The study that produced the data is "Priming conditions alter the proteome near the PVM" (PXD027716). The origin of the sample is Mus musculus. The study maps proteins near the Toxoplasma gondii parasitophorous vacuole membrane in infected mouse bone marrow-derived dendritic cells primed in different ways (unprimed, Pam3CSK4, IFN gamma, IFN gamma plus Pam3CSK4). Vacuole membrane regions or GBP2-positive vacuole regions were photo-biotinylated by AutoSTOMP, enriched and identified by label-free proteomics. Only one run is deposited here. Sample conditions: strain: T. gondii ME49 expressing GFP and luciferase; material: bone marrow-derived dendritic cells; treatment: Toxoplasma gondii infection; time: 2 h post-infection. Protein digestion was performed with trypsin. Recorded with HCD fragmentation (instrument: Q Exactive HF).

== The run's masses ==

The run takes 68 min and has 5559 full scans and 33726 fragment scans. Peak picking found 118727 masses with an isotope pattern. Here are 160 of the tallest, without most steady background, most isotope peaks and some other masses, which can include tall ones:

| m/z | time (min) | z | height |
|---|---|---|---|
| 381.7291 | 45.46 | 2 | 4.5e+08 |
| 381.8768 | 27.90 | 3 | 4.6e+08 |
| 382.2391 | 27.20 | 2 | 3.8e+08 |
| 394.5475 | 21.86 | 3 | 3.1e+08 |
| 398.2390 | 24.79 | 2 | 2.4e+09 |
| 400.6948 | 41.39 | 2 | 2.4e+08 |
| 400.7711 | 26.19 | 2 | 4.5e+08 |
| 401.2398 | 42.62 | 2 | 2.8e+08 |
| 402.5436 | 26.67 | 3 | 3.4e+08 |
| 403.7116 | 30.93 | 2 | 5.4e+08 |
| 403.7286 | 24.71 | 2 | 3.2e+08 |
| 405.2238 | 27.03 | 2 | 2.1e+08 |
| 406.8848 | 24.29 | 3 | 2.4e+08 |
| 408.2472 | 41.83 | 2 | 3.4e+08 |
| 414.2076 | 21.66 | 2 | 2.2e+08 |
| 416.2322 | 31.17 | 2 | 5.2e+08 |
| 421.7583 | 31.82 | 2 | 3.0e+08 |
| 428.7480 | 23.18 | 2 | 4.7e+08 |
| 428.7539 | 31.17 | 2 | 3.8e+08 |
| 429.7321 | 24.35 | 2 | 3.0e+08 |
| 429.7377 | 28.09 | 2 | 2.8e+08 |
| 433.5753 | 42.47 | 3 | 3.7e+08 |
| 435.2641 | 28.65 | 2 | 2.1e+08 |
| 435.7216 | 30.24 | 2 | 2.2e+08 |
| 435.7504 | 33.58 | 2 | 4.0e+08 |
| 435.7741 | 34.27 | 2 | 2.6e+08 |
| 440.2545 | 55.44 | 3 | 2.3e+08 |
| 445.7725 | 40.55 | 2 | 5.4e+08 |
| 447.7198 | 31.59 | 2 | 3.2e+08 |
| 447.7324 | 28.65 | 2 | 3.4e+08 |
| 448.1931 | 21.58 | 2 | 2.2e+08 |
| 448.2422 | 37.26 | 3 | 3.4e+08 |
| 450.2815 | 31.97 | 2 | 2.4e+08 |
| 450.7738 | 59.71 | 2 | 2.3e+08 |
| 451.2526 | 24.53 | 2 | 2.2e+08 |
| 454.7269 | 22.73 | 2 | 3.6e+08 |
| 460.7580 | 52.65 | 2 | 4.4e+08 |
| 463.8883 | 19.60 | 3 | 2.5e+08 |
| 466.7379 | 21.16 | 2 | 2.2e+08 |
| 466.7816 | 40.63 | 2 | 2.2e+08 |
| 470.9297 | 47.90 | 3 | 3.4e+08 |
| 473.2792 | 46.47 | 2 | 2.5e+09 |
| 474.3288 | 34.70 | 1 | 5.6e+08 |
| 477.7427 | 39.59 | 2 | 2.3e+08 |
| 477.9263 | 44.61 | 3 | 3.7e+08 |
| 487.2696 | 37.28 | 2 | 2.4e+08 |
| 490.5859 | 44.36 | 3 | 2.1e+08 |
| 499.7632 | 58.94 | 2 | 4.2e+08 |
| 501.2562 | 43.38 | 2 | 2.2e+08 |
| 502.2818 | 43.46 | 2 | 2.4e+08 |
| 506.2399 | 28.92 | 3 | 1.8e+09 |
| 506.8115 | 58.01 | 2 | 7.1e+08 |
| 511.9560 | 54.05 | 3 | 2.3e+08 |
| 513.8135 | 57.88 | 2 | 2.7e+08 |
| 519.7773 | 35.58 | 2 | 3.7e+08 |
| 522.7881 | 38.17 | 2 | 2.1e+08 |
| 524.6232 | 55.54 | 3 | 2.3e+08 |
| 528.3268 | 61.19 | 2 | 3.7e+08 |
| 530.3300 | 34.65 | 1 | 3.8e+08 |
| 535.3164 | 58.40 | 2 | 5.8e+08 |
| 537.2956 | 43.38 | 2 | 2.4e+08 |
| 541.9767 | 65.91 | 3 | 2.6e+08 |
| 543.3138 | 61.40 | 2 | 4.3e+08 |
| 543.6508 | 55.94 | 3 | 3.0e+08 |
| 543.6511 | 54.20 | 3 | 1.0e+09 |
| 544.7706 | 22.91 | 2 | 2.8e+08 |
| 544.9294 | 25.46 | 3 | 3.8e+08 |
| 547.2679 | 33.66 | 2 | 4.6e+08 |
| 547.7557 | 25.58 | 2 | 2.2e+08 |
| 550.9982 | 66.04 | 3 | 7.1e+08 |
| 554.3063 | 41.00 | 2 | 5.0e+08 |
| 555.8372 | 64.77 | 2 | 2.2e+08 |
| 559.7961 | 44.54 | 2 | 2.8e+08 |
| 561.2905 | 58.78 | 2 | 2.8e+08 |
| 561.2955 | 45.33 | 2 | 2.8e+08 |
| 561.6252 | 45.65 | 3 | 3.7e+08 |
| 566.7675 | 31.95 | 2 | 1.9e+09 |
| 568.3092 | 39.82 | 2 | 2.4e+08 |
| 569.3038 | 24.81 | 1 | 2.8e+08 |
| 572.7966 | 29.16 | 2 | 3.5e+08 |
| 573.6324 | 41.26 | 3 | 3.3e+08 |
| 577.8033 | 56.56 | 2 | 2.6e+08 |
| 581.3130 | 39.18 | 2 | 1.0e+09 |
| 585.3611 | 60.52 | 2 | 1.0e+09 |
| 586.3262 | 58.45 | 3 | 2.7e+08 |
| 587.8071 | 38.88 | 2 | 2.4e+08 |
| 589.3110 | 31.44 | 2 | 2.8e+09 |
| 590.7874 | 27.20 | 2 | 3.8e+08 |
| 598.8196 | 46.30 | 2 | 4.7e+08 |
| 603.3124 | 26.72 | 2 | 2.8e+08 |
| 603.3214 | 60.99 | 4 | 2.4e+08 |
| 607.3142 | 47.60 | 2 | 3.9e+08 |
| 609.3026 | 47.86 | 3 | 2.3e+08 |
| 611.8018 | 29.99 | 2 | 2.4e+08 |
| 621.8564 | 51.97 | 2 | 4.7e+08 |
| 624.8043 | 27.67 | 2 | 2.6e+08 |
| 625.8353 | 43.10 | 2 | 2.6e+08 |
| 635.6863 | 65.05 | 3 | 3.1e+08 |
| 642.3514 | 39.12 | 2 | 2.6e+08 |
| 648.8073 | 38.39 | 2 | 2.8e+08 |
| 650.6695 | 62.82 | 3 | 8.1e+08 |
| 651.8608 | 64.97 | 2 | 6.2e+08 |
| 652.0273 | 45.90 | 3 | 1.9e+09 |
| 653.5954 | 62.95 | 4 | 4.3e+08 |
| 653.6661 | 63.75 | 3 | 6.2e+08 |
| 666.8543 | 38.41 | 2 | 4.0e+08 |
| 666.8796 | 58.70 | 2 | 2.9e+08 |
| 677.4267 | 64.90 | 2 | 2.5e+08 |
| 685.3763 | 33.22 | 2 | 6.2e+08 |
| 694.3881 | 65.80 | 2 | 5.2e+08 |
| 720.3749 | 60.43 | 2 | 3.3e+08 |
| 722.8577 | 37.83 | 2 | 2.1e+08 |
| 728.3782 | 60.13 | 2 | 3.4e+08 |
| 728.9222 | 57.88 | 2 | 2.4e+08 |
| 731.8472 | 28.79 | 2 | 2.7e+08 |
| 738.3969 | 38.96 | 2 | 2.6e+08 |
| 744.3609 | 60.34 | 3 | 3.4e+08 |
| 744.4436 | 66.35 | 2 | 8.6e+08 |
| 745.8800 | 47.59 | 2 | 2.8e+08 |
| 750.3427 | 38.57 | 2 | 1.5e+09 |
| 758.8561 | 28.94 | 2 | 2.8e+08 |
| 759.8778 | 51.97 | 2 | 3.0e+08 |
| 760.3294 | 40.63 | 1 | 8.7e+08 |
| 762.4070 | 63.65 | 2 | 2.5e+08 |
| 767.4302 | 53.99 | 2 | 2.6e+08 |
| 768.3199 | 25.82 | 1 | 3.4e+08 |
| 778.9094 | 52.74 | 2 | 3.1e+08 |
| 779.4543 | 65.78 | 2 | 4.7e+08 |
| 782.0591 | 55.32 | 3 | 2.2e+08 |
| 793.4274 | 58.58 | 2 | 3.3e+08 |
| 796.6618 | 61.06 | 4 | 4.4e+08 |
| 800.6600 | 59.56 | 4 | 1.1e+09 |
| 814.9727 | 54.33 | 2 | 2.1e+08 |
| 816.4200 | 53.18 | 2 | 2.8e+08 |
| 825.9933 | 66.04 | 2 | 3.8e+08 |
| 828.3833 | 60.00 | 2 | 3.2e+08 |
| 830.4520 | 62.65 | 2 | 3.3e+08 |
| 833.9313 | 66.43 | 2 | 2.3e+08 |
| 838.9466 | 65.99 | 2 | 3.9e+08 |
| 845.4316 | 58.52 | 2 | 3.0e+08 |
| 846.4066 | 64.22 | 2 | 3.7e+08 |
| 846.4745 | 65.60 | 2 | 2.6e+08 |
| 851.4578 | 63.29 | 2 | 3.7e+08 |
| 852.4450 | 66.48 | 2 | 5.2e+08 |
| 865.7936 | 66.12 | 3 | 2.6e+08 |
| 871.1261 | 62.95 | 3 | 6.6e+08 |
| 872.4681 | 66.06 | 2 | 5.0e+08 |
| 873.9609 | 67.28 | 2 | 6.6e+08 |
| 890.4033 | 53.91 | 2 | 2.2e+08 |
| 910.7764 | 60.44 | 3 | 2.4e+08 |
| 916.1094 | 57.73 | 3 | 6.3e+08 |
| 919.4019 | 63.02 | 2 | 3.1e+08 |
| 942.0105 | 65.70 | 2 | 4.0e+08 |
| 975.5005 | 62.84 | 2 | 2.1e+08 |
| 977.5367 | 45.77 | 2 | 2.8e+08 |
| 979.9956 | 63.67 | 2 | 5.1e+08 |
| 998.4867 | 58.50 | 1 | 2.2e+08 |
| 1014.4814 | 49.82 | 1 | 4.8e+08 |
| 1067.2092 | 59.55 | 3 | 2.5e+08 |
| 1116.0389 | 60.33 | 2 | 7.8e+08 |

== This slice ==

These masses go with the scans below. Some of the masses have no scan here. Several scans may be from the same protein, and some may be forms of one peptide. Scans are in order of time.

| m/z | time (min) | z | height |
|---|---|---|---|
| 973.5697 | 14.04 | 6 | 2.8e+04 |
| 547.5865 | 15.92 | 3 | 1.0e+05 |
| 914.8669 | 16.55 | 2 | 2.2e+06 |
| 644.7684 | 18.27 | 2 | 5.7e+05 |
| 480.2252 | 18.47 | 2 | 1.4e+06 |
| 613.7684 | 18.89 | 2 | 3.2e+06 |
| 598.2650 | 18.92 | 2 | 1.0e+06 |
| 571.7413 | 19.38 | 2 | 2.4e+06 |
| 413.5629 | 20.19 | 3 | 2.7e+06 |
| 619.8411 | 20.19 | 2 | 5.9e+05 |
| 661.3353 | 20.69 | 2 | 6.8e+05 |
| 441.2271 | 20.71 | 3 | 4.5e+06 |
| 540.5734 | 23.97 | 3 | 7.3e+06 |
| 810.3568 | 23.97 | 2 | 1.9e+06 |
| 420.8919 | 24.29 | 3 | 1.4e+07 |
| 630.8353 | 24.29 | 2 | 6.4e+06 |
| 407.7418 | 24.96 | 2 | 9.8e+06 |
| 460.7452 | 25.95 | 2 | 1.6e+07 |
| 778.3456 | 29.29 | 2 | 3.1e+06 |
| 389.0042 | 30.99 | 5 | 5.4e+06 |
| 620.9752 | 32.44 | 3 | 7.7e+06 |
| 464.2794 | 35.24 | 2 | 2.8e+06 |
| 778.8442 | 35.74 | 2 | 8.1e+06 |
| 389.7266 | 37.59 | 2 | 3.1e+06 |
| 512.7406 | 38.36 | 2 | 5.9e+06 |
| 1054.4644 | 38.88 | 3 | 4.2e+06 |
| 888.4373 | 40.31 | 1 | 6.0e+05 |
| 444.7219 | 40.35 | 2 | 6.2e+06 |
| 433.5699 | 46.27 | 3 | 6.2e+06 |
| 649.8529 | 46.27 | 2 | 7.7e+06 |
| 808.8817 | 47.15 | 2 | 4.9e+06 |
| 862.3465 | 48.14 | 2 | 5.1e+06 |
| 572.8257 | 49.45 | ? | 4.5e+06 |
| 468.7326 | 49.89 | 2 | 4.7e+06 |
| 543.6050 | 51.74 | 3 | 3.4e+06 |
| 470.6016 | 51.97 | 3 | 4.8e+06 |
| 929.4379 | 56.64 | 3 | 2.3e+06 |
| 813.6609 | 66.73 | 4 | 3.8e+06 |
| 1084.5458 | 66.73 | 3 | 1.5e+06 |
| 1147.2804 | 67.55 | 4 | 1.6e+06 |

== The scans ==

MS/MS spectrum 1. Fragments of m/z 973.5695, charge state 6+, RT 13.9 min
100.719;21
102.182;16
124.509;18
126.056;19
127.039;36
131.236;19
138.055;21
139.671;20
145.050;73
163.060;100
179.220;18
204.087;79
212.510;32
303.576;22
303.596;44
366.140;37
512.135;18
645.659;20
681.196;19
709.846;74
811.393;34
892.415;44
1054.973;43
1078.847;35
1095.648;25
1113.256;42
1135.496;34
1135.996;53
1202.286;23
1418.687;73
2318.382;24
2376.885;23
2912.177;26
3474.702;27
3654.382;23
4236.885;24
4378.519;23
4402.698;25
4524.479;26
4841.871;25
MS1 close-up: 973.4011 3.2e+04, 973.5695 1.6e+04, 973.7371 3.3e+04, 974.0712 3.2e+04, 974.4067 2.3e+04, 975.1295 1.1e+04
Peptide: none found

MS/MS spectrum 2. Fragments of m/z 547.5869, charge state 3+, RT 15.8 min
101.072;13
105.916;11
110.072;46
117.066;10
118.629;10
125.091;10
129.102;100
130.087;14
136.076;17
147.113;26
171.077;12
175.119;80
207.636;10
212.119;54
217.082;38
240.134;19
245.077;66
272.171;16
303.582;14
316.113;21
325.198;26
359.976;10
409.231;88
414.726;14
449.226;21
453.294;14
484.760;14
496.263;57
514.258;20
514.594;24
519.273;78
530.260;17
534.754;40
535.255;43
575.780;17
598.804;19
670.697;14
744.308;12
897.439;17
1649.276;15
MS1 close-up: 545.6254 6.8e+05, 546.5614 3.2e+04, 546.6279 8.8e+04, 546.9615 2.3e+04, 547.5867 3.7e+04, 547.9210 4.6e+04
Peptide: DEAEKPARPC[Trioxidation]SPHR (confidence 85%)
Labelled peaks:
- y1+, 175.119
- y3+, 409.231
- y4+, 496.263
- y6+, 744.308
- y9++, 534.754
- y10++, 598.804
- b2+, 245.077
- b3+, 316.113
- b8+, 897.439
- b8++, 449.226
- a2+, 217.082
- int. PAR, 325.198
- int. KPAR, 453.294
- imm(H), 110.072
- y9++ iso1, 535.255

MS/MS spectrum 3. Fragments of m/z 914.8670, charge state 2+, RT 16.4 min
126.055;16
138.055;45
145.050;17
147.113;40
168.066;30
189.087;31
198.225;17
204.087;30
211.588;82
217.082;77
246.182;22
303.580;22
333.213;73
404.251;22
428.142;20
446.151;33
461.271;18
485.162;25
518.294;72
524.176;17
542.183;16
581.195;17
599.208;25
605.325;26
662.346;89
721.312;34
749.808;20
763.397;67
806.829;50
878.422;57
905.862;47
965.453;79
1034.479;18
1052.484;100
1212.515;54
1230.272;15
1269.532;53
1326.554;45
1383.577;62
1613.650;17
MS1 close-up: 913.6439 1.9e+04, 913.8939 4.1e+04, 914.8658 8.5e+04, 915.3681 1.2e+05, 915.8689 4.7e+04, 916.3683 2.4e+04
Peptide: SEGGDGGGC[Carbamidomethyl]SSDTGSGGASVK (confidence 99%)
Labelled peaks:
- y1+, 147.113
- y2+, 246.182
- y3+, 333.213
- y4+, 404.251
- y5+, 461.271
- y6+, 518.294
- y7+, 605.325
- y8+, 662.346
- y9+, 763.397
- y10+, 878.422
- y11+, 965.453
- y12+, 1052.484
- y13+, 1212.515
- y14+, 1269.532
- y15+, 1326.554
- y16+, 1383.577
- y17++, 749.808
- y19++, 806.829
- b2+, 217.082
- b5+, 446.151
- y12-H2O+, 1034.479
- b5-H2O+, 428.142
- b6-H2O+, 485.162
- b7-H2O+, 542.183
- b8-H2O+, 599.208
- a2+, 189.087
- p-H2O++, 905.862

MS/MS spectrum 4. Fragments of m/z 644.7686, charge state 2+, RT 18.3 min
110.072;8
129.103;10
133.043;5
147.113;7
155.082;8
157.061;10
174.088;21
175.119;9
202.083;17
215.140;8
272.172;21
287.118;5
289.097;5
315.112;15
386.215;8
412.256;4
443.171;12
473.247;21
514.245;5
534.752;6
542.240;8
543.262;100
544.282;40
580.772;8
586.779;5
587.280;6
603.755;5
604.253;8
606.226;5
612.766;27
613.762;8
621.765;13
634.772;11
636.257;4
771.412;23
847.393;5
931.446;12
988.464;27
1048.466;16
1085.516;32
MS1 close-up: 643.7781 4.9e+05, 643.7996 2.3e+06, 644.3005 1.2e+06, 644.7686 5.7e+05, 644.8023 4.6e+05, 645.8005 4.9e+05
Peptide: [Gln->pyro-Glu]-QENNHLM[Oxidation]EM[Oxidation]K (confidence 90%)
Labelled peaks:
- y1+, 147.113
- y8+, 1048.466
- b5+, 606.226
- y1-H2O+, 129.103
- p-CH4SO++, 612.766
- p-NH3++, 636.257
- imm(H), 110.072
Further peaks fit a co-eluting peptide: NSPGC[Carbamidomethyl]QVASNPR [z=2] - y1+ 175.119, b2+ 202.083, y2+ 272.172, y3+ 386.215, y4+ 473.247, y5+ 544.282, y7+ 771.412, y8+ 931.446, y9+ 988.464, y10+ 1085.516

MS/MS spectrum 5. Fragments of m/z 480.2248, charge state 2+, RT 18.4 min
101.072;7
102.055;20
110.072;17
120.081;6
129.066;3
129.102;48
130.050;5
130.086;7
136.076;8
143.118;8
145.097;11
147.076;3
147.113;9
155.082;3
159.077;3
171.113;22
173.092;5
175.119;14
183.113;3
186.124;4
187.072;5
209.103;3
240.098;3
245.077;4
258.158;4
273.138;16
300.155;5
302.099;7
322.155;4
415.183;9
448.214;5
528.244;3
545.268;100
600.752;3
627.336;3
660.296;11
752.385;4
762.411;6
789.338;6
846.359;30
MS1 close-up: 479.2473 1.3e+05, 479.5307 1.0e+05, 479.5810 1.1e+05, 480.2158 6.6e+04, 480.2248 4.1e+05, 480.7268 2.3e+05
Peptide: LGEDPGSER (confidence 99%)
Labelled peaks:
- y1+, 175.119
- y4+, 448.214
- y5+, 545.268
- y5++, 273.138
- y6+, 660.296
- y7+, 789.338
- y8+, 846.359
- b2+, 171.113
- b3+, 300.155
- b4+, 415.183
- y5-NH3+, 528.244
- a2+, 143.118
- int. PG, 155.082
- int. GE-CO, 159.077
- int. GE, 187.072
- int. ED, 245.077
- int. GED, 302.099
- imm(E), 102.055

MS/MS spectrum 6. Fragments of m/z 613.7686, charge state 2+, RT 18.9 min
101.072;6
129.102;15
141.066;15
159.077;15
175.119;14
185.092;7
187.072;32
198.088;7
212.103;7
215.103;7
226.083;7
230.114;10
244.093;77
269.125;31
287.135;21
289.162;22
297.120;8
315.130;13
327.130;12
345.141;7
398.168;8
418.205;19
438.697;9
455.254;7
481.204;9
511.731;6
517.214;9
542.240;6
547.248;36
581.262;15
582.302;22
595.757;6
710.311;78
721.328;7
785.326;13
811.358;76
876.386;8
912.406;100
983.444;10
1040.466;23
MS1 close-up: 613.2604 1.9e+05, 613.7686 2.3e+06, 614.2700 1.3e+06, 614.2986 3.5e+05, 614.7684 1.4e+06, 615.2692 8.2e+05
Peptide: ADGATTYEENR (confidence 99%)
Labelled peaks:
- y1+, 175.119
- y2+, 289.162
- y3+, 418.205
- y4+, 547.248
- y5+, 710.311
- y6+, 811.358
- y7+, 912.406
- y8+, 983.444
- y9+, 1040.466
- b2+, 187.072
- b3+, 244.093
- b4+, 315.130
- y9-H2O++, 511.731
- b3-H2O+, 226.083
- b4-H2O+, 297.120
- b5-H2O+, 398.168
- a2+, 159.077
- a4+, 287.135
- int. GAT-H2O, 212.103
- int. GAT, 230.114
- int. DGAT, 345.141

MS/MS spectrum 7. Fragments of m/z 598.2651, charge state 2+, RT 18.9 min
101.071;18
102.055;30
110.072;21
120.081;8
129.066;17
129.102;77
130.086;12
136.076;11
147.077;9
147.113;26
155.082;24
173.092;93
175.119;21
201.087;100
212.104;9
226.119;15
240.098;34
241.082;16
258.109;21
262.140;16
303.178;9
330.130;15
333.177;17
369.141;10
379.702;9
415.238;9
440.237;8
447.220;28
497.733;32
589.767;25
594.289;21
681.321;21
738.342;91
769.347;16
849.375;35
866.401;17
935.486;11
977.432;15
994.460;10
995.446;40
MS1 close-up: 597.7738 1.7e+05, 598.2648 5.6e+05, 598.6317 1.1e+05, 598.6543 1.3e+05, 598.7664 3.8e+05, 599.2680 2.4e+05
Peptide: AEEQGSFNADK (confidence 99%)
Labelled peaks:
- y1+, 147.113
- y2+, 262.140
- y3+, 333.177
- y4+, 447.220
- y5+, 594.289
- y6+, 681.321
- y7+, 738.342
- y8+, 866.401
- y9+, 995.446
- b2+, 201.087
- b3+, 330.130
- y1-H2O+, 129.102
- y1-NH3+, 130.086
- y8-NH3+, 849.375
- y9-H2O+, 977.432
- a2+, 173.092
- int. EQ-H2O, 240.098
- int. EQ, 258.109
- imm(Q), 101.071
- imm(E), 102.055
- imm(F), 120.081

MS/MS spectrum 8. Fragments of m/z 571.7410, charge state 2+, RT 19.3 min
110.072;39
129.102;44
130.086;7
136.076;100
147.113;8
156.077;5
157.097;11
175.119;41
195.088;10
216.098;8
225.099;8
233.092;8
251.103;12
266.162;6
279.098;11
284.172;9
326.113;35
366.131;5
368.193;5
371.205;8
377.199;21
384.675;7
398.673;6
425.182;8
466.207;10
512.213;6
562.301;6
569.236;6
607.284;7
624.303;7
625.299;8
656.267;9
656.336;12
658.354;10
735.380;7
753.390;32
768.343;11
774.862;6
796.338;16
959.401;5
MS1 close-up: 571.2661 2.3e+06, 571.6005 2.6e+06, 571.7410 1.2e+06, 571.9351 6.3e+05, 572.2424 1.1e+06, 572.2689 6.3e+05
Peptide: GVNTDSGSVC[Trioxidation]R (confidence 90%)
Labelled peaks:
- y1+, 175.119
- y2+, 326.113
- y3+, 425.182
- y4+, 512.213
- y5+, 569.236
- y6+, 656.267
- b2+, 157.097
- a2+, 129.102

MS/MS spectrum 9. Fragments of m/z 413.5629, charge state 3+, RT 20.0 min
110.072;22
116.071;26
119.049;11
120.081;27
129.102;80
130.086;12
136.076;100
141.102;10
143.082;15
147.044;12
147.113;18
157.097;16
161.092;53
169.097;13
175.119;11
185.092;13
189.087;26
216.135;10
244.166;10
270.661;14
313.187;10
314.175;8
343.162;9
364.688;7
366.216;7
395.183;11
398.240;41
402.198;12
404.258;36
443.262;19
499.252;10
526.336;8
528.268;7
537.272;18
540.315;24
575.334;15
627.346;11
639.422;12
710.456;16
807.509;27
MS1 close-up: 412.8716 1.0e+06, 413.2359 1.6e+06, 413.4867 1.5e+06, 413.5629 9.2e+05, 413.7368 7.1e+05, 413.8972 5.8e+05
Peptide: SKDAPISPPAQK (confidence 99%)
Labelled peaks:
- y1+, 147.113
- y4+, 443.262
- y5+, 540.315
- y5++, 270.661
- y6+, 627.346
- y6++, 314.175
- b2+, 216.135
- b4+, 402.198
- b5+, 499.252
- y1-H2O+, 129.102
- y1-NH3+, 130.086
Further peaks fit a co-eluting peptide: TSPSKPSSAPALKPGPK [z=4] - b2+ 189.087, y2+ 244.166, y4+ 398.240, y5+ 526.336, y6+ 639.422, y7+ 710.456, y8+ 807.509

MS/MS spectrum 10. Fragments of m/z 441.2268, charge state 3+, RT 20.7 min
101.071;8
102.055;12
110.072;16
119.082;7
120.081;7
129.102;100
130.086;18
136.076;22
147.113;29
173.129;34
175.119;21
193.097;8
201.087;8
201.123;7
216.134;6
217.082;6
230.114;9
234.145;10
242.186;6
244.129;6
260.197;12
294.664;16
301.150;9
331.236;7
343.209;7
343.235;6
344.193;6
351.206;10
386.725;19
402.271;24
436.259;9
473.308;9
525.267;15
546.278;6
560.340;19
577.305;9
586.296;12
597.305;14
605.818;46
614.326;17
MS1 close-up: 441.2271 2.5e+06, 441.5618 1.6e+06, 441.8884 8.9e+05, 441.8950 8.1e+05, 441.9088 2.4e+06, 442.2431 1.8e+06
Peptide: LKDEEM[Oxidation]SAAAIK (confidence 99%)
Labelled peaks:
- y1+, 147.113
- y2+, 260.197
- y3+, 331.236
- y4+, 402.271
- y5+, 473.308
- y6+, 560.340
- b2+, 242.186
- y1-H2O+, 129.102
- y1-NH3+, 130.086
- int. SAA, 230.114
- int. SAAA, 301.150
- imm(E), 102.055

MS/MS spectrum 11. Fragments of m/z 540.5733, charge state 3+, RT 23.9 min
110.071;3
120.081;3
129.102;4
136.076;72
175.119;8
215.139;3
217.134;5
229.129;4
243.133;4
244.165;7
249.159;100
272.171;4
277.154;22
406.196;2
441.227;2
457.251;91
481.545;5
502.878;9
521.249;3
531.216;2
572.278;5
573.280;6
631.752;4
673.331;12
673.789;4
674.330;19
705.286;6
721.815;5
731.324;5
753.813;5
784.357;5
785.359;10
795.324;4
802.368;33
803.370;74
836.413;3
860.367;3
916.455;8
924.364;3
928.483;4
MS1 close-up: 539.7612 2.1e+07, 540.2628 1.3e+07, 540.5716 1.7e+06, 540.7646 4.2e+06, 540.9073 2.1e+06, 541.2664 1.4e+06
Peptide: IPFNSHEGGC[Carbamidomethyl]GAAM[Oxidation]R (confidence 90%)
Labelled peaks:
- y1+, 175.119
- y5+, 521.249
- y8+, 795.324
- y9+, 924.364
- y10++, 531.216
- y12++, 631.752
- y13++, 705.286
- y14++, 753.813
- y14+++, 502.878
- y8-CH4SO+, 731.324
- y9-CH4SO+, 860.367
- y14-CH4SO++, 721.815
- imm(H), 110.071
- imm(F), 120.081
Further peaks fit a co-eluting peptide: YIETDPANR [z=2] - b2+ 277.154, b3+ 406.196, y4+ 457.251, y5+ 572.278, y7+ 802.368

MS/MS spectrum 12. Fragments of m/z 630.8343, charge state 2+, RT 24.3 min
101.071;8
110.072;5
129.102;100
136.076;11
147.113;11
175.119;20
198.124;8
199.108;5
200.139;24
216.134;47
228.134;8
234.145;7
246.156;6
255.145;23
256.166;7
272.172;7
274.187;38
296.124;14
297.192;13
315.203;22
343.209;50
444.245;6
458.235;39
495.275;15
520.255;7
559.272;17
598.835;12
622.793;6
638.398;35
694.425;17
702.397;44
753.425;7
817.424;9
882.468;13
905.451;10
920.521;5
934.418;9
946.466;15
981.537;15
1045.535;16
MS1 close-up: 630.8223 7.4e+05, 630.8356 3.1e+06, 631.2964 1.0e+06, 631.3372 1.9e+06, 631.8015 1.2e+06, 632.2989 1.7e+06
Peptide: SKVEDPAVIM[Oxidation]R (confidence 99%)
Labelled peaks:
- y1+, 175.119
- y6+, 702.397
- y7+, 817.424
- y8+, 946.466
- y9+, 1045.535
- b2+, 216.134
- b3+, 315.203
- b4+, 444.245
- b5+, 559.272
- y6-CH4SO+, 638.398
- y7-CH4SO+, 753.425
- y8-CH4SO+, 882.468
- y9-CH4SO+, 981.537
- b2-H2O+, 198.124
- b2-NH3+, 199.108
- b3-H2O+, 297.192
- p-CH4SO++, 598.835

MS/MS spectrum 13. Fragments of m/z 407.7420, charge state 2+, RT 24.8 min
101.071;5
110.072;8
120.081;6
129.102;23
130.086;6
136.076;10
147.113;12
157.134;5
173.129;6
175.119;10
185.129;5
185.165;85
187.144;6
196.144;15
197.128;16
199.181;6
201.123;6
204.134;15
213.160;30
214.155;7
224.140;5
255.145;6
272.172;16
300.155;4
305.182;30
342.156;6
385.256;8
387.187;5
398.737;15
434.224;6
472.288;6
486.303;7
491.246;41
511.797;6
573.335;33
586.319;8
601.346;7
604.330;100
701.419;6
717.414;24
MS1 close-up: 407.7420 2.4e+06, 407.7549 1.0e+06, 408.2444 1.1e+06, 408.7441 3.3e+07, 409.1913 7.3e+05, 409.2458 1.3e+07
Peptide: QLSTLPR (confidence 99%)
Labelled peaks:
- y1+, 175.119
- y2+, 272.172
- y3+, 385.256
- y4+, 486.303
- y5+, 573.335
- y2-NH3+, 255.145
- b2-H2O+, 224.140
- a1+, 101.071
- a2+, 214.155
- p-H2O++, 398.737

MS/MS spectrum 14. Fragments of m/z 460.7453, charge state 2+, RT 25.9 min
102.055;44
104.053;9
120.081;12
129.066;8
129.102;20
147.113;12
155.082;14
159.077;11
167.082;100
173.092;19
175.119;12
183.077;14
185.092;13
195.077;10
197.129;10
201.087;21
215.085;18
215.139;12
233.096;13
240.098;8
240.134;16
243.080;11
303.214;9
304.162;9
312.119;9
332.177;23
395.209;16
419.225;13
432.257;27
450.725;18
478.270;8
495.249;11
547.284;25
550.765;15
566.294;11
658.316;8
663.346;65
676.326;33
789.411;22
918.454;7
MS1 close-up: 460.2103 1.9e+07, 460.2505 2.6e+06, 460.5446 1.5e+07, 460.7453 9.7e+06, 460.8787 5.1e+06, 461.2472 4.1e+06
Peptide: ASVPFSGQK (confidence 99%)
Labelled peaks:
- y1+, 147.113
- y4+, 419.225
- y5+, 566.294
- y6+, 663.346
- y6++, 332.177
- b2+, 159.077
- y1-H2O+, 129.102
- b3-H2O+, 240.134
- imm(F), 120.081
Further peaks fit a co-eluting peptide: EMEAELEDERK [z=3] - y2+ 303.214, y3+ 432.257, y4+ 547.284, y5+ 676.326, y6+ 789.411, y7+ 918.454

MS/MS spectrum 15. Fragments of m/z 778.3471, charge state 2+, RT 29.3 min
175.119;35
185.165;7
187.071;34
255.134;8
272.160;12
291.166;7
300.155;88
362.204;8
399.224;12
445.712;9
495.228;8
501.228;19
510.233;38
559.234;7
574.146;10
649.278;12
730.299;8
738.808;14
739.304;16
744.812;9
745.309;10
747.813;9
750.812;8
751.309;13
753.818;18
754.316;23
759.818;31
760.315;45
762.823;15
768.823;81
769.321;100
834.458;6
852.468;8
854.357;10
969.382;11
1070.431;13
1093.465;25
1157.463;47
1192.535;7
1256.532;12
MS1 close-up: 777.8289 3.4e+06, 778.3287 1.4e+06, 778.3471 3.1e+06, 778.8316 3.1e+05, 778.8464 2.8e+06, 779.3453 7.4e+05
Peptide: DALVSTDSEM[Oxidation]EAGSK (confidence 99%)
Labelled peaks:
- y3+, 291.166
- y4+, 362.204
- y8+, 854.357
- y9+, 969.382
- y10+, 1070.431
- y11+, 1157.463
- y12+, 1256.532
- b2+, 187.071
- b3+, 300.155
- b4+, 399.224
- y11-CH4SO+, 1093.465
- y12-CH4SO+, 1192.535
- a3+, 272.160

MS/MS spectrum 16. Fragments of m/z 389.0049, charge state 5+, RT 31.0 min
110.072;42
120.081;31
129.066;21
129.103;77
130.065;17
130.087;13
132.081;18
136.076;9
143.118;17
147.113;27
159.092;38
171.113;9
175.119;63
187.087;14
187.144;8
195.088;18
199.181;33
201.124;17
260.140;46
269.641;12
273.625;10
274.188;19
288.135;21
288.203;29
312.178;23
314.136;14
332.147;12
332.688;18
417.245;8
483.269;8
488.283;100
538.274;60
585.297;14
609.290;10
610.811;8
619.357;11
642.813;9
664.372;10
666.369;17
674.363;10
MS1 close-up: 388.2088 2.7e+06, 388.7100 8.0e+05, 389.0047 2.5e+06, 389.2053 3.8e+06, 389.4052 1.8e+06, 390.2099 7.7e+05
Peptide: LLGHHVN[Deamidated]GM[Oxidation]WLKPEHR (confidence 90%)
Labelled peaks:
- y1+, 175.119
- y2+, 312.178
- y4+, 538.274
- y4++, 269.641
- y5+, 666.369
- y7++, 483.269
- y9++, 585.297
- y10++, 642.813
- y10-CH4SO++, 610.811
- a2+, 199.181
- int. GHH, 332.147
- imm(H), 110.072
- imm(W), 159.092

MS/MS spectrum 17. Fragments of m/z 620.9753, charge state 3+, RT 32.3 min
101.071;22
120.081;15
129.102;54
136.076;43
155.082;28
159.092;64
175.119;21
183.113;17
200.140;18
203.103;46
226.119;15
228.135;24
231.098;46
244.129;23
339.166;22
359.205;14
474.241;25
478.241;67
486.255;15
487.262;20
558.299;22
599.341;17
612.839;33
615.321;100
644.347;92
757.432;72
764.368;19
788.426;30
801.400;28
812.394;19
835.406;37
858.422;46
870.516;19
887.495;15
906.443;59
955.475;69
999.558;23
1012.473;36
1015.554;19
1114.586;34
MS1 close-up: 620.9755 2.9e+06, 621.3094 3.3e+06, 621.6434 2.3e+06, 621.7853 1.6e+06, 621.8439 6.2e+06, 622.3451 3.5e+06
Peptide: GAVEAAHQAAPGWGAQSPR (confidence 99%)
Labelled peaks:
- y1+, 175.119
- y3+, 359.205
- y4+, 487.262
- y5+, 558.299
- y6+, 615.321
- y7+, 801.400
- y8+, 858.422
- y9+, 955.475
- y9++, 478.241
- b3+, 228.135
- b8+, 764.368
- b9+, 835.406
- b10+, 906.443
- b4-H2O+, 339.166
- a2+, 101.071
- a3+, 200.140
- int. PG, 155.082
- int. APG, 226.119
- imm(W), 159.092
Further peaks fit a co-eluting peptide: KDEILGIANNR [z=2] - b2+ 244.129, y4+ 474.241, b4+ 486.255, b5+ 599.341, y6+ 644.347, y7+ 757.432, y8+ 870.516, y9+ 999.558, y10+ 1114.586

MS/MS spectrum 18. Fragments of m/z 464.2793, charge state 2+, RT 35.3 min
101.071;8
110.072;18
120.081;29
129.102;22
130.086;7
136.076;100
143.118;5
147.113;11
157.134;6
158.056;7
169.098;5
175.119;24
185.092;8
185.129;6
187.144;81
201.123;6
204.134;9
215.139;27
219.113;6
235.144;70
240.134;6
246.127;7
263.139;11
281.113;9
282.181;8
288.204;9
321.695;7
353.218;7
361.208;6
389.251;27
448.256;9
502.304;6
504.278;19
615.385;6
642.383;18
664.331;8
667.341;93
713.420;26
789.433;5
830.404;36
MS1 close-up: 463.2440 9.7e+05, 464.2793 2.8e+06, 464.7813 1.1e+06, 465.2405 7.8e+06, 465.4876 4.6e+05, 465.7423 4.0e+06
Peptide: TILQDPIK (confidence 75%)
Labelled peaks:
- y1+, 147.113
- y6+, 713.420
- b2+, 215.139
- y1-H2O+, 129.102
- y1-NH3+, 130.086
- a2+, 187.144
- imm(Q), 101.071

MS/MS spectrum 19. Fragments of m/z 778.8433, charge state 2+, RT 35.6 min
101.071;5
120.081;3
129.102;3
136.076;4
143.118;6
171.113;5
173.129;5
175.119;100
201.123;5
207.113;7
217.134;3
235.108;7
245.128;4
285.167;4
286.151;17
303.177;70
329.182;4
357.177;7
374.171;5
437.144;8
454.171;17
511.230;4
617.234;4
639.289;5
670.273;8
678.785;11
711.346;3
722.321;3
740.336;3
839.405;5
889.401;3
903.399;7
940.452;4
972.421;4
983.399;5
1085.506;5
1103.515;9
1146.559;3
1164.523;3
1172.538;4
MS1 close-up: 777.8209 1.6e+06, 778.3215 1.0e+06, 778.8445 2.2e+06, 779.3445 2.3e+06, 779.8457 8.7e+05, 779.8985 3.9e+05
Peptide: ISPFEHQTYC[Trioxidation]QR (confidence 90%)
Labelled peaks:
- y1+, 175.119
- y2+, 303.177
- y3+, 454.171
- y4+, 617.234
- y7+, 983.399
- y10++, 678.785
- b2+, 201.123
- b6+, 711.346
- b7+, 839.405
- b8+, 940.452
- b9+, 1103.515
- y2-H2O+, 285.167
- y2-NH3+, 286.151
- y3-NH3+, 437.144
- y10-NH3++, 670.273
- b9-H2O+, 1085.506
- a2+, 173.129
- int. PF-CO, 217.134
- int. PF, 245.128
- int. PFE, 374.171
- int. PFEH, 511.230
- int. PFEHQ, 639.289
- int. PFEHQT, 740.336
- imm(Q), 101.071
- imm(F), 120.081
- imm(Y), 136.076

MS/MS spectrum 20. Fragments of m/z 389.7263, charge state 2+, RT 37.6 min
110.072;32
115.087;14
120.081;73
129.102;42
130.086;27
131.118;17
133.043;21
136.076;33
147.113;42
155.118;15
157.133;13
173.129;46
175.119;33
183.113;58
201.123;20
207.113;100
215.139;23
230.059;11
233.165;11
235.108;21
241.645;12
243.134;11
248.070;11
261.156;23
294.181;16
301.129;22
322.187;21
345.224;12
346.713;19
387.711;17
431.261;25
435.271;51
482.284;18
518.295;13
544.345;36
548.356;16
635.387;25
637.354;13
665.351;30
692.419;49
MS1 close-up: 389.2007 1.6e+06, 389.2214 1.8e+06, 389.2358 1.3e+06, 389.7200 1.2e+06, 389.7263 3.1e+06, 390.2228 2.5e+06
Peptide: SFLGINK (confidence 90%)
Labelled peaks:
- y1+, 147.113
- y2+, 261.156
- y4+, 431.261
- y5+, 544.345
- b2+, 235.108
- b5+, 518.295
- y1-H2O+, 129.102
- y1-NH3+, 130.086
- a2+, 207.113
- imm(F), 120.081

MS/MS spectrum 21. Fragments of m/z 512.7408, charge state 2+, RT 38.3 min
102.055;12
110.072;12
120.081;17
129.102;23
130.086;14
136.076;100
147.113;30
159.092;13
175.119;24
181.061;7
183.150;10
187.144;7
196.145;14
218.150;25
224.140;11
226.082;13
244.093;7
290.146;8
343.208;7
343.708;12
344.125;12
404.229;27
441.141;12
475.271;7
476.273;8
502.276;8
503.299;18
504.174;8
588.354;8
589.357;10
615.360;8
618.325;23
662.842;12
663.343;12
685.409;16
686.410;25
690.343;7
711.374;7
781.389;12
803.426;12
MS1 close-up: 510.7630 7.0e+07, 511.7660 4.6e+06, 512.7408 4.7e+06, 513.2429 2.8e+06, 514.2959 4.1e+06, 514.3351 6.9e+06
Peptide: ENYDVWAK (confidence 99%)
Labelled peaks:
- y1+, 147.113
- y2+, 218.150
- y3+, 404.229
- y4+, 503.299
- y5+, 618.325
- y6+, 781.389
- b2+, 244.093
- y1-H2O+, 129.102
- y1-NH3+, 130.086
- b2-H2O+, 226.082
- b4-H2O+, 504.174
- a1+, 102.055
- imm(Y), 136.076
- imm(W), 159.092

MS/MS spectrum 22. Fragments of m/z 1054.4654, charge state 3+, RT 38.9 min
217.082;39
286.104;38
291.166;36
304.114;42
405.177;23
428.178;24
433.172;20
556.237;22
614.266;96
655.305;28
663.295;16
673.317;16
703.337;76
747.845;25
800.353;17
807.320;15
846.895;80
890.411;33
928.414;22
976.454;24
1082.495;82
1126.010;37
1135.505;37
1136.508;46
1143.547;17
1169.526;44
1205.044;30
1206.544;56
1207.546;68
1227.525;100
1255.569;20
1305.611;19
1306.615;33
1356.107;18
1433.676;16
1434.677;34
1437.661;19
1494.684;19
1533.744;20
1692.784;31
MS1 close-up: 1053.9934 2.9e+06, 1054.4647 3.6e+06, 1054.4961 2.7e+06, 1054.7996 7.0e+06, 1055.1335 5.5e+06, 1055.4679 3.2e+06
Peptide: TDSFSNTASSPDATSPTGPLPSDQHQEDSGK (confidence 99%)
Labelled peaks:
- y3+, 291.166
- y6+, 663.295
- y7+, 800.353
- y8+, 928.414
- y11+, 1227.525
- y11++, 614.266
- y13+, 1437.661
- y14+, 1494.684
- y14++, 747.845
- y16+, 1692.784
- y16++, 846.895
- y17++, 890.411
- y19++, 976.454
- y21++, 1082.495
- y22++, 1126.010
- y23++, 1169.526
- y24++, 1205.044
- y25++, 1255.569
- y27++, 1356.107
- b2+, 217.082
- b3+, 304.114
- b3-H2O+, 286.104
- b4-H2O+, 433.172
- b8-NH3+, 807.320
- int. PSDQ, 428.178

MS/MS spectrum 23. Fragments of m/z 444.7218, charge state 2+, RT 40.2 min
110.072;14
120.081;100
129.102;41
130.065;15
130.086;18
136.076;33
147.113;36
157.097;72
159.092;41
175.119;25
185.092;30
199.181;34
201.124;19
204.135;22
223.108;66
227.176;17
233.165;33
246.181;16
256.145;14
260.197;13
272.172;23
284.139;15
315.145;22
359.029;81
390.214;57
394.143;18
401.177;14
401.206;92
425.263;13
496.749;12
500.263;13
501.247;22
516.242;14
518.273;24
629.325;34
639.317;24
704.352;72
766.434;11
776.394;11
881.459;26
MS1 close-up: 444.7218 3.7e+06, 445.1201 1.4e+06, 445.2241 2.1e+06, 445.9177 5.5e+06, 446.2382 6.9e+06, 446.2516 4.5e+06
Peptide: SPWQWGK (confidence 99%)
Labelled peaks:
- y1+, 147.113
- y2+, 204.135
- y3+, 390.214
- y4+, 518.273
- y5+, 704.352
- y6++, 401.206
- b2+, 185.092
- y1-H2O+, 129.102
- y1-NH3+, 130.086
- y4-H2O+, 500.263
- y4-NH3+, 501.247
- a2+, 157.097
- imm(W), 159.092

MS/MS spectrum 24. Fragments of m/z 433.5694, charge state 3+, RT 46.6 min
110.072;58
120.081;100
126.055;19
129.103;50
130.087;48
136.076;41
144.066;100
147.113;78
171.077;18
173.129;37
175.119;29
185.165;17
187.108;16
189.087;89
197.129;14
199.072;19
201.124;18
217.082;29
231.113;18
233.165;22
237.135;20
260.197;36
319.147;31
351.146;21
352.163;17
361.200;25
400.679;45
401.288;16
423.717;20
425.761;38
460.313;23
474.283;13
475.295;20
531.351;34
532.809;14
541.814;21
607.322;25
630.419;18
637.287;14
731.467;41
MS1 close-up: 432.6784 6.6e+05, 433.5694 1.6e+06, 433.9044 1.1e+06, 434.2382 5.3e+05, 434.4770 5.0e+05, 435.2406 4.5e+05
Peptide: DTDVHTVASLLK (confidence 99%)
Labelled peaks:
- y1+, 147.113
- y2+, 260.197
- y4+, 460.313
- y5+, 531.351
- y6+, 630.419
- y7+, 731.467
- y10++, 541.814
- b2+, 217.082
- y1-H2O+, 129.103
- y1-NH3+, 130.087
- y8-H2O++, 425.761
- y9-H2O++, 475.295
- y10-H2O++, 532.809
- b2-H2O+, 199.072
- a2+, 189.087
- int. TV-CO, 173.129
- int. TV, 201.124
- int. VH, 237.135
- int. DVH, 352.163
- imm(H), 110.072

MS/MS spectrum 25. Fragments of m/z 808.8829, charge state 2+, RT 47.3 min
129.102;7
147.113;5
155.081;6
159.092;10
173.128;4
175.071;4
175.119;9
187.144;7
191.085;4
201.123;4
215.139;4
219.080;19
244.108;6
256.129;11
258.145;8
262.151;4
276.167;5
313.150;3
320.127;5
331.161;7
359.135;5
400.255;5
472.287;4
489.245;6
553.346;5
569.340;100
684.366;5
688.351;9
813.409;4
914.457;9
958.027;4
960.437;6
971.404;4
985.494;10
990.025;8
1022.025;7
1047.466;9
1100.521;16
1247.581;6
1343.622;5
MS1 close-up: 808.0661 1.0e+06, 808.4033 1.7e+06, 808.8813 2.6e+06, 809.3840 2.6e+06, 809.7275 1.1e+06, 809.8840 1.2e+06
Peptide: SSVGWDATEDPPLSR (confidence 99%)
Labelled peaks:
- y1+, 175.119
- y2+, 262.151
- y4+, 472.287
- y5+, 569.340
- y6+, 684.366
- y7+, 813.409
- y8+, 914.457
- y9+, 985.494
- y10+, 1100.521
- y12+, 1343.622
- b2+, 175.071
- b4+, 331.161
- b3-H2O+, 256.129
- b4-H2O+, 313.150
- int. LS-CO, 173.128
- int. LS, 201.123
- int. GW, 244.108
- int. GWD, 359.135
- imm(W), 159.092

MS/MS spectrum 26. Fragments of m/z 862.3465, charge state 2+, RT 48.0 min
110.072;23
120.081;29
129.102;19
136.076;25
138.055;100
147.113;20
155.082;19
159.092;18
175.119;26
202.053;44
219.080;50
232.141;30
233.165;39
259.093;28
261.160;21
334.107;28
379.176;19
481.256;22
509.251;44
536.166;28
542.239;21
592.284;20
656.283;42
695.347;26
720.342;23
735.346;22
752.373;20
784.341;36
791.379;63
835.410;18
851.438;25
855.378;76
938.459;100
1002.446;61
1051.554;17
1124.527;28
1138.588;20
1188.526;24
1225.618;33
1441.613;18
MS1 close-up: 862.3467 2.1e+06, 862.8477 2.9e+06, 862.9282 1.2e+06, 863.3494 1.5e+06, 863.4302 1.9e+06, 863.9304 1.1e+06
Peptide: AM[Oxidation]DSDWFAQNYM[Oxidation]GR (confidence 99%)
Labelled peaks:
- y1+, 175.119
- y2+, 232.141
- y3+, 379.176
- y4+, 542.239
- y5+, 656.283
- y6+, 784.341
- y7+, 855.378
- y8+, 1002.446
- y9+, 1188.526
- b2+, 219.080
- b3+, 334.107
- b5+, 536.166
- y5-CH4SO+, 592.284
- y6-CH4SO+, 720.342
- y7-CH4SO+, 791.379
- y9-CH4SO+, 1124.527
- y12-CH4SO+, 1441.613
- b2-CH4SO+, 155.082
- imm(F), 120.081
- imm(Y), 136.076
- imm(W), 159.092

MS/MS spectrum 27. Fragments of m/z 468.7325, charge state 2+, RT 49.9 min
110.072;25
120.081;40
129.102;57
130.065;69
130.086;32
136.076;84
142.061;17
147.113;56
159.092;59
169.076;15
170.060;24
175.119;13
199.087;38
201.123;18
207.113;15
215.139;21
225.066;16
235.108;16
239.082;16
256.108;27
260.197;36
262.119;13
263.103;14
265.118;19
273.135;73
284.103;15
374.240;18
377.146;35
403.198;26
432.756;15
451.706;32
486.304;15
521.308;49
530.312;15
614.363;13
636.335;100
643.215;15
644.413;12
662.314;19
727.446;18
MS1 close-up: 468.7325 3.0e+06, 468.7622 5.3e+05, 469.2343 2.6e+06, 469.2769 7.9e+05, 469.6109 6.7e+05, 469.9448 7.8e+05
Peptide: NWDFNLK (confidence 99%)
Labelled peaks:
- y1+, 147.113
- y2+, 260.197
- y3+, 374.240
- y4+, 521.308
- y5+, 636.335
- y1-H2O+, 129.102
- y1-NH3+, 130.086
- y6-NH3++, 403.198
- b2-NH3+, 284.103
- a2+, 273.135
- int. DF-CO, 235.108
- int. FN, 262.119
- int. DF, 263.103
- int. DFN, 377.146
- imm(F), 120.081
- imm(W), 159.092

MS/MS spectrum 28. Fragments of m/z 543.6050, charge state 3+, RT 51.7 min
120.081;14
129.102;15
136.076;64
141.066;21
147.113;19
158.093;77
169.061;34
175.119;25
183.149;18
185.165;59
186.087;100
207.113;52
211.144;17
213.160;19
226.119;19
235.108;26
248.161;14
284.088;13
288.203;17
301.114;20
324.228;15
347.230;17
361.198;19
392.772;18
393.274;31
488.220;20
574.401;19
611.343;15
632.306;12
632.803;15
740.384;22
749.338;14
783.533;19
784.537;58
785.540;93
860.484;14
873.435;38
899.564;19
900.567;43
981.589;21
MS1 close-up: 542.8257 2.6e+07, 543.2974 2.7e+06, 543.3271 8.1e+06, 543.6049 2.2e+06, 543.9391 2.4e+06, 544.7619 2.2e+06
Peptide: AYLQGPC[Carbamidomethyl]VEWLHR (confidence 90%)
Labelled peaks:
- y1+, 175.119
- y4+, 611.343
- y5+, 740.384
- b2+, 235.108
- y1-NH3+, 158.093
- y10-H2O++, 632.306
- y10-NH3++, 632.803
- a2+, 207.113
- imm(Y), 136.076

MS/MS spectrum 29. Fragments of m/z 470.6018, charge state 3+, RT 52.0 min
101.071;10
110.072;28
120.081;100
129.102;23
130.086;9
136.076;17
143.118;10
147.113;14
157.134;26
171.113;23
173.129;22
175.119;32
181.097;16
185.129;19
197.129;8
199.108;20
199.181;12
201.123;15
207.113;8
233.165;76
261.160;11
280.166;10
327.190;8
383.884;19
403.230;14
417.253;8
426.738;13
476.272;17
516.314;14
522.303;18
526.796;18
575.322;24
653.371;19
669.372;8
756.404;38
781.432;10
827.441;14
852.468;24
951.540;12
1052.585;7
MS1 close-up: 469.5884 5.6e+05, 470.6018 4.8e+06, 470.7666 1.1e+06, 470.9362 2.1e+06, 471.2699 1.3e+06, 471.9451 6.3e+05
Peptide: FIPTVAQHLLDR (confidence 99%)
Labelled peaks:
- y1+, 175.119
- y3+, 403.230
- y4+, 516.314
- y5+, 653.371
- y5++, 327.190
- y6+, 781.432
- y7+, 852.468
- y7++, 426.738
- y8+, 951.540
- y8++, 476.272
- y9+, 1052.585
- y9++, 526.796
- y10++, 575.322
- y10+++, 383.884
- b2+, 261.160
- a2+, 233.165
- int. VA-CO, 143.118
- int. VA, 171.113
- int. TV-CO, 173.129
- int. PT-H2O, 181.097
- int. PT, 199.108
- int. TV, 201.123
- imm(Q), 101.071
- imm(H), 110.072
- imm(F), 120.081

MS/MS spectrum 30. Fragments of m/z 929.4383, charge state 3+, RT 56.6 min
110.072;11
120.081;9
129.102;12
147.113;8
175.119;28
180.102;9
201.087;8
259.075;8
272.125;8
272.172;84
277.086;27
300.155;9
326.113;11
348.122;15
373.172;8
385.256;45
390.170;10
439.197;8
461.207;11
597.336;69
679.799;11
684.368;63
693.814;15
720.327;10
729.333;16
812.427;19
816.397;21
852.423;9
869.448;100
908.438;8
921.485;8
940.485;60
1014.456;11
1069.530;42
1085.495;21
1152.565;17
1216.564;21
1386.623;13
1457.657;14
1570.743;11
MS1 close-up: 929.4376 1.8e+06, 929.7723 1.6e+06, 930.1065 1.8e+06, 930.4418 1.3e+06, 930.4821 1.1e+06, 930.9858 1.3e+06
Peptide: VSDDTVM[Oxidation]HLATAEALM[Oxidation]EAGQSPDLPR (confidence 99%)
Labelled peaks:
- y1+, 175.119
- y2+, 272.172
- y3+, 385.256
- y5+, 597.336
- y6+, 684.368
- y7+, 812.427
- y8+, 869.448
- y9+, 940.485
- y10+, 1069.530
- y11+, 1216.564
- b9+, 1014.456
- b10+, 1085.495
- b13+, 1386.623
- b13++, 693.814
- b14+, 1457.657
- b14++, 729.333
- b15+, 1570.743
- y8-NH3+, 852.423
- y11-CH4SO+, 1152.565
- b14-H2O++, 720.327
- int. AE, 201.087
- int. M[Oxidation]E-H2O, 259.075
- int. AEA, 272.125
- int. M[Oxidation]E, 277.086
- int. M[Oxidation]EA, 348.122
- int. ATAE, 373.172
- int. LM[Oxidation]E, 390.170
- int. EALM[Oxidation], 461.207
- imm(H), 110.072

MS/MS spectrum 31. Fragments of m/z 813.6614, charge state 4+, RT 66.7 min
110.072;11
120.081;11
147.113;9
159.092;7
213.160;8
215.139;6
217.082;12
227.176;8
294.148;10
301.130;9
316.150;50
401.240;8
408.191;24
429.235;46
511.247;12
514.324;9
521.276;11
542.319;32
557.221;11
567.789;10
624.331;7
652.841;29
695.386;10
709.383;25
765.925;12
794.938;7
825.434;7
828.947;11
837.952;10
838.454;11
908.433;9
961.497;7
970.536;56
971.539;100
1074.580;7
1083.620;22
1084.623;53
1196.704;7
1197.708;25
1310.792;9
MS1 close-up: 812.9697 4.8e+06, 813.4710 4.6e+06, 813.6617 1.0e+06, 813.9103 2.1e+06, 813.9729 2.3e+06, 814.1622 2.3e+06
Peptide: HYLDQLNHILGILGSPSQEDLNC[Carbamidomethyl]IINM[Oxidation]K (confidence 90%)
Labelled peaks:
- y1+, 147.113
- y2+, 294.148
- y3+, 408.191
- y4+, 521.276
- y7+, 908.433
- b2+, 301.130
- b8++, 511.247
- b9++, 567.789
- b10++, 624.331
- b11++, 652.841
- b12++, 709.383
- b13++, 765.925
- b15++, 837.952
- b15-H2O++, 828.947
- int. PSQED, 557.221
- imm(H), 110.072
- b15++ iso1, 838.454
Further peaks fit a co-eluting peptide: TDVLILPEAVQWIK [z=2] - b2+ 217.082, b3+ 316.150, b4+ 429.235, b5+ 542.319, y8+ 970.536, y9+ 1083.620, y10+ 1196.704

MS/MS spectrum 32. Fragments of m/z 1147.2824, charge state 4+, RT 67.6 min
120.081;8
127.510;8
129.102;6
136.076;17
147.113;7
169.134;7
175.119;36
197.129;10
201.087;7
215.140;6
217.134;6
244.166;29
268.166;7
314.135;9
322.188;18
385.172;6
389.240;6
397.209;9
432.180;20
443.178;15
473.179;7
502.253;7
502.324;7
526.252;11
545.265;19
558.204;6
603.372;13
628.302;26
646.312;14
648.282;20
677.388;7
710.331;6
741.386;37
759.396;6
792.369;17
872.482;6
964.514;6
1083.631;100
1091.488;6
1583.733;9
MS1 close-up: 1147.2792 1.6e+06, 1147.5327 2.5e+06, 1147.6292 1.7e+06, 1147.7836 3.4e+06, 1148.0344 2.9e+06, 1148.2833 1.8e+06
Peptide: ITVEEALAHPYLEQYYDPTDEPVAEEPFTFDM[Oxidation]ELDDLPK (confidence 60%)
Labelled peaks:
- y1+, 147.113
- y2+, 244.166
- y9+, 1091.488
- y13+, 1583.733
- y13++, 792.369
- b2+, 215.140
- b9+, 964.514
- y1-H2O+, 129.102
- b2-H2O+, 197.129
- int. PVA, 268.166
- int. DPT, 314.135
- int. LAH, 322.188
- int. EPVA, 397.209
- int. PTDE, 443.178
- int. PVAEE, 526.252
- imm(F), 120.081
- imm(Y), 136.076

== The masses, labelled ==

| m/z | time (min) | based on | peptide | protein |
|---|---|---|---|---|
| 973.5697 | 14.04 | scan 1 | unknown | - |
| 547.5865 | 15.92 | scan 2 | DEAEKPARPC[Trioxidation]SPHR | Abr |
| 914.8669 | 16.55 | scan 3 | SEGGDGGGC[Carbamidomethyl]SSDTGSGGASVK | Abr |
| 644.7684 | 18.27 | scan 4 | [Gln->pyro-Glu]-QENNHLM[Oxidation]EM[Oxidation]K | Rock2 |
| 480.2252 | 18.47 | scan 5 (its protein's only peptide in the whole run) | LGEDPGSER | Ap5z1 (rests on one peptide) |
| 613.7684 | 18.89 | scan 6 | ADGATTYEENR | Sphk2 |
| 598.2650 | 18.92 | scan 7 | AEEQGSFNADK | Pik3cg |
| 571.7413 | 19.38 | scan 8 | GVNTDSGSVC[Trioxidation]R | Pepd |
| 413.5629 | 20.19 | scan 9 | SKDAPISPPAQK | Arhgap25 |
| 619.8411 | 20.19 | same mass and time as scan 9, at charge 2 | SKDAPISPPAQK | Arhgap25 |
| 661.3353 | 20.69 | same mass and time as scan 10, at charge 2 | LKDEEM[Oxidation]SAAAIK | Rock2 |
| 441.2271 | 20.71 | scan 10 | LKDEEM[Oxidation]SAAAIK | Rock2 |
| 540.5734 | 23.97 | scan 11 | IPFNSHEGGC[Carbamidomethyl]GAAM[Oxidation]R | Adprh |
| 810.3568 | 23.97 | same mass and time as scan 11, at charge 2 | IPFNSHEGGC[Carbamidomethyl]GAAM[Oxidation]R | Adprh |
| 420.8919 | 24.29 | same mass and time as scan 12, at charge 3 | SKVEDPAVIM[Oxidation]R | Arhgap25 |
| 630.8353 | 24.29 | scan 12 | SKVEDPAVIM[Oxidation]R | Arhgap25 |
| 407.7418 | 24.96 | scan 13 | QLSTLPR | Arhgap25 (or a close relative) |
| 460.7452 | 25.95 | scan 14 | ASVPFSGQK | Pepd |
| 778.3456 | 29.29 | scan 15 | DALVSTDSEM[Oxidation]EAGSK | Arhgap25 |
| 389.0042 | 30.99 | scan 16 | LLGHHVN[Deamidated]GM[Oxidation]WLKPEHR | Aldh16a1 |
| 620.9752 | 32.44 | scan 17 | GAVEAAHQAAPGWGAQSPR | Aldh16a1 |
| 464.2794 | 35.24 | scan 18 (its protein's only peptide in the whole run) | TILQDPIK (uncertain) | Mis18bp1, if the peptide is right (rests on one peptide) |
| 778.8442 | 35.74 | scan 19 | ISPFEHQTYC[Trioxidation]QR | Mapk3 (or a close relative) |
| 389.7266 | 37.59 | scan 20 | SFLGINK | Pik3cg |
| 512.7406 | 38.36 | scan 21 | ENYDVWAK | Arhgap25 |
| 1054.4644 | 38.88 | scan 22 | TDSFSNTASSPDATSPTGPLPSDQHQEDSGK | Arhgap25 |
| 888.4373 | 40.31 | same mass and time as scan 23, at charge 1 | SPWQWGK | Adprh |
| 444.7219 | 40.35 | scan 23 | SPWQWGK | Adprh |
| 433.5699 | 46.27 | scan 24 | DTDVHTVASLLK | Arhgap25 |
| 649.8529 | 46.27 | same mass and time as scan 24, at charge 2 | DTDVHTVASLLK | Arhgap25 |
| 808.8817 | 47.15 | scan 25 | SSVGWDATEDPPLSR | Arhgap25 |
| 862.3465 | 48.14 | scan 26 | AM[Oxidation]DSDWFAQNYM[Oxidation]GR | Hadhb |
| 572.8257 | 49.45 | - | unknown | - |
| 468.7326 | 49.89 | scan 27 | NWDFNLK | Arhgap25 |
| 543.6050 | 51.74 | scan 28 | AYLQGPC[Carbamidomethyl]VEWLHR | H2-T23 |
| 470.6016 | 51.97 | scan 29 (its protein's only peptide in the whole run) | FIPTVAQHLLDR | Apol7c (rests on one peptide) |
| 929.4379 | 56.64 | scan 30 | VSDDTVM[Oxidation]HLATAEALM[Oxidation]EAGQSPDLPR | Adprh |
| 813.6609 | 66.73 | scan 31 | HYLDQLNHILGILGSPSQEDLNC[Carbamidomethyl]IINM[Oxidation]K | Mapk3 |
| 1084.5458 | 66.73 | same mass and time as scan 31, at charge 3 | HYLDQLNHILGILGSPSQEDLNC[Carbamidomethyl]IINM[Oxidation]K | Mapk3 |
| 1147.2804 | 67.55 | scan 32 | ITVEEALAHPYLEQYYDPTDEPVAEEPFTFDM[Oxidation]ELDDLPK (uncertain) | Mapk3, if the peptide is right |

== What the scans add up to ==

- Scans 2 and 3: 2 peptides of Active breakpoint cluster region-related protein (Abr, A0A571BG95). These scans cover residues 75-95 and 255-268 of its 1185 residues.
- Scans 4 and 10: 2 peptides of Rho-associated protein kinase 2 (Rock2, P70336). These scans cover residues 829-838 and 1006-1017 of its 1388 residues.
- Scans 7 and 20: 2 peptides of Phosphatidylinositol 4,5-bisphosphate 3-kinase catalytic subunit gamma isoform (Pik3cg, Q9JHG7). These scans cover residues 491-501 and 974-980 of its 1102 residues.
- Scans 8 and 14: 2 peptides of Xaa-Pro dipeptidase (Pepd, Q11136). These scans cover residues 149-159 and 485-493 of its 493 residues.
- Scans 9, 12, 13, 15, 21, 22, 24, 25 and 27: 9 peptides of Rho GTPase-activating protein 25 (Arhgap25, Q8BYW1). These scans cover residues 8-14, 226-237, 277-283, 324-334, 357-368, 379-424, 530-544 and 582-589 of its 648 residues. 1 of the peptides could also come from a close relative.
- Scans 11, 23 and 30: 3 peptides of ADP-ribosylhydrolase ARH1 (Adprh, P54923). These scans cover residues 58-83, 125-139 and 192-198 of its 362 residues.
- Scans 16 and 17: 2 peptides of Aldehyde dehydrogenase family 16 member A1 (Aldh16a1, Q571I9). These scans cover residues 39-54 and 568-586 of its 802 residues.
- Scans 19 and 31: 2 peptides of Mitogen-activated protein kinase 3 (Mapk3, Q63844). These scans cover residues 74-85 and 250-277 of its 380 residues. 1 of the peptides could also come from a close relative. Scan 32 may belong here too.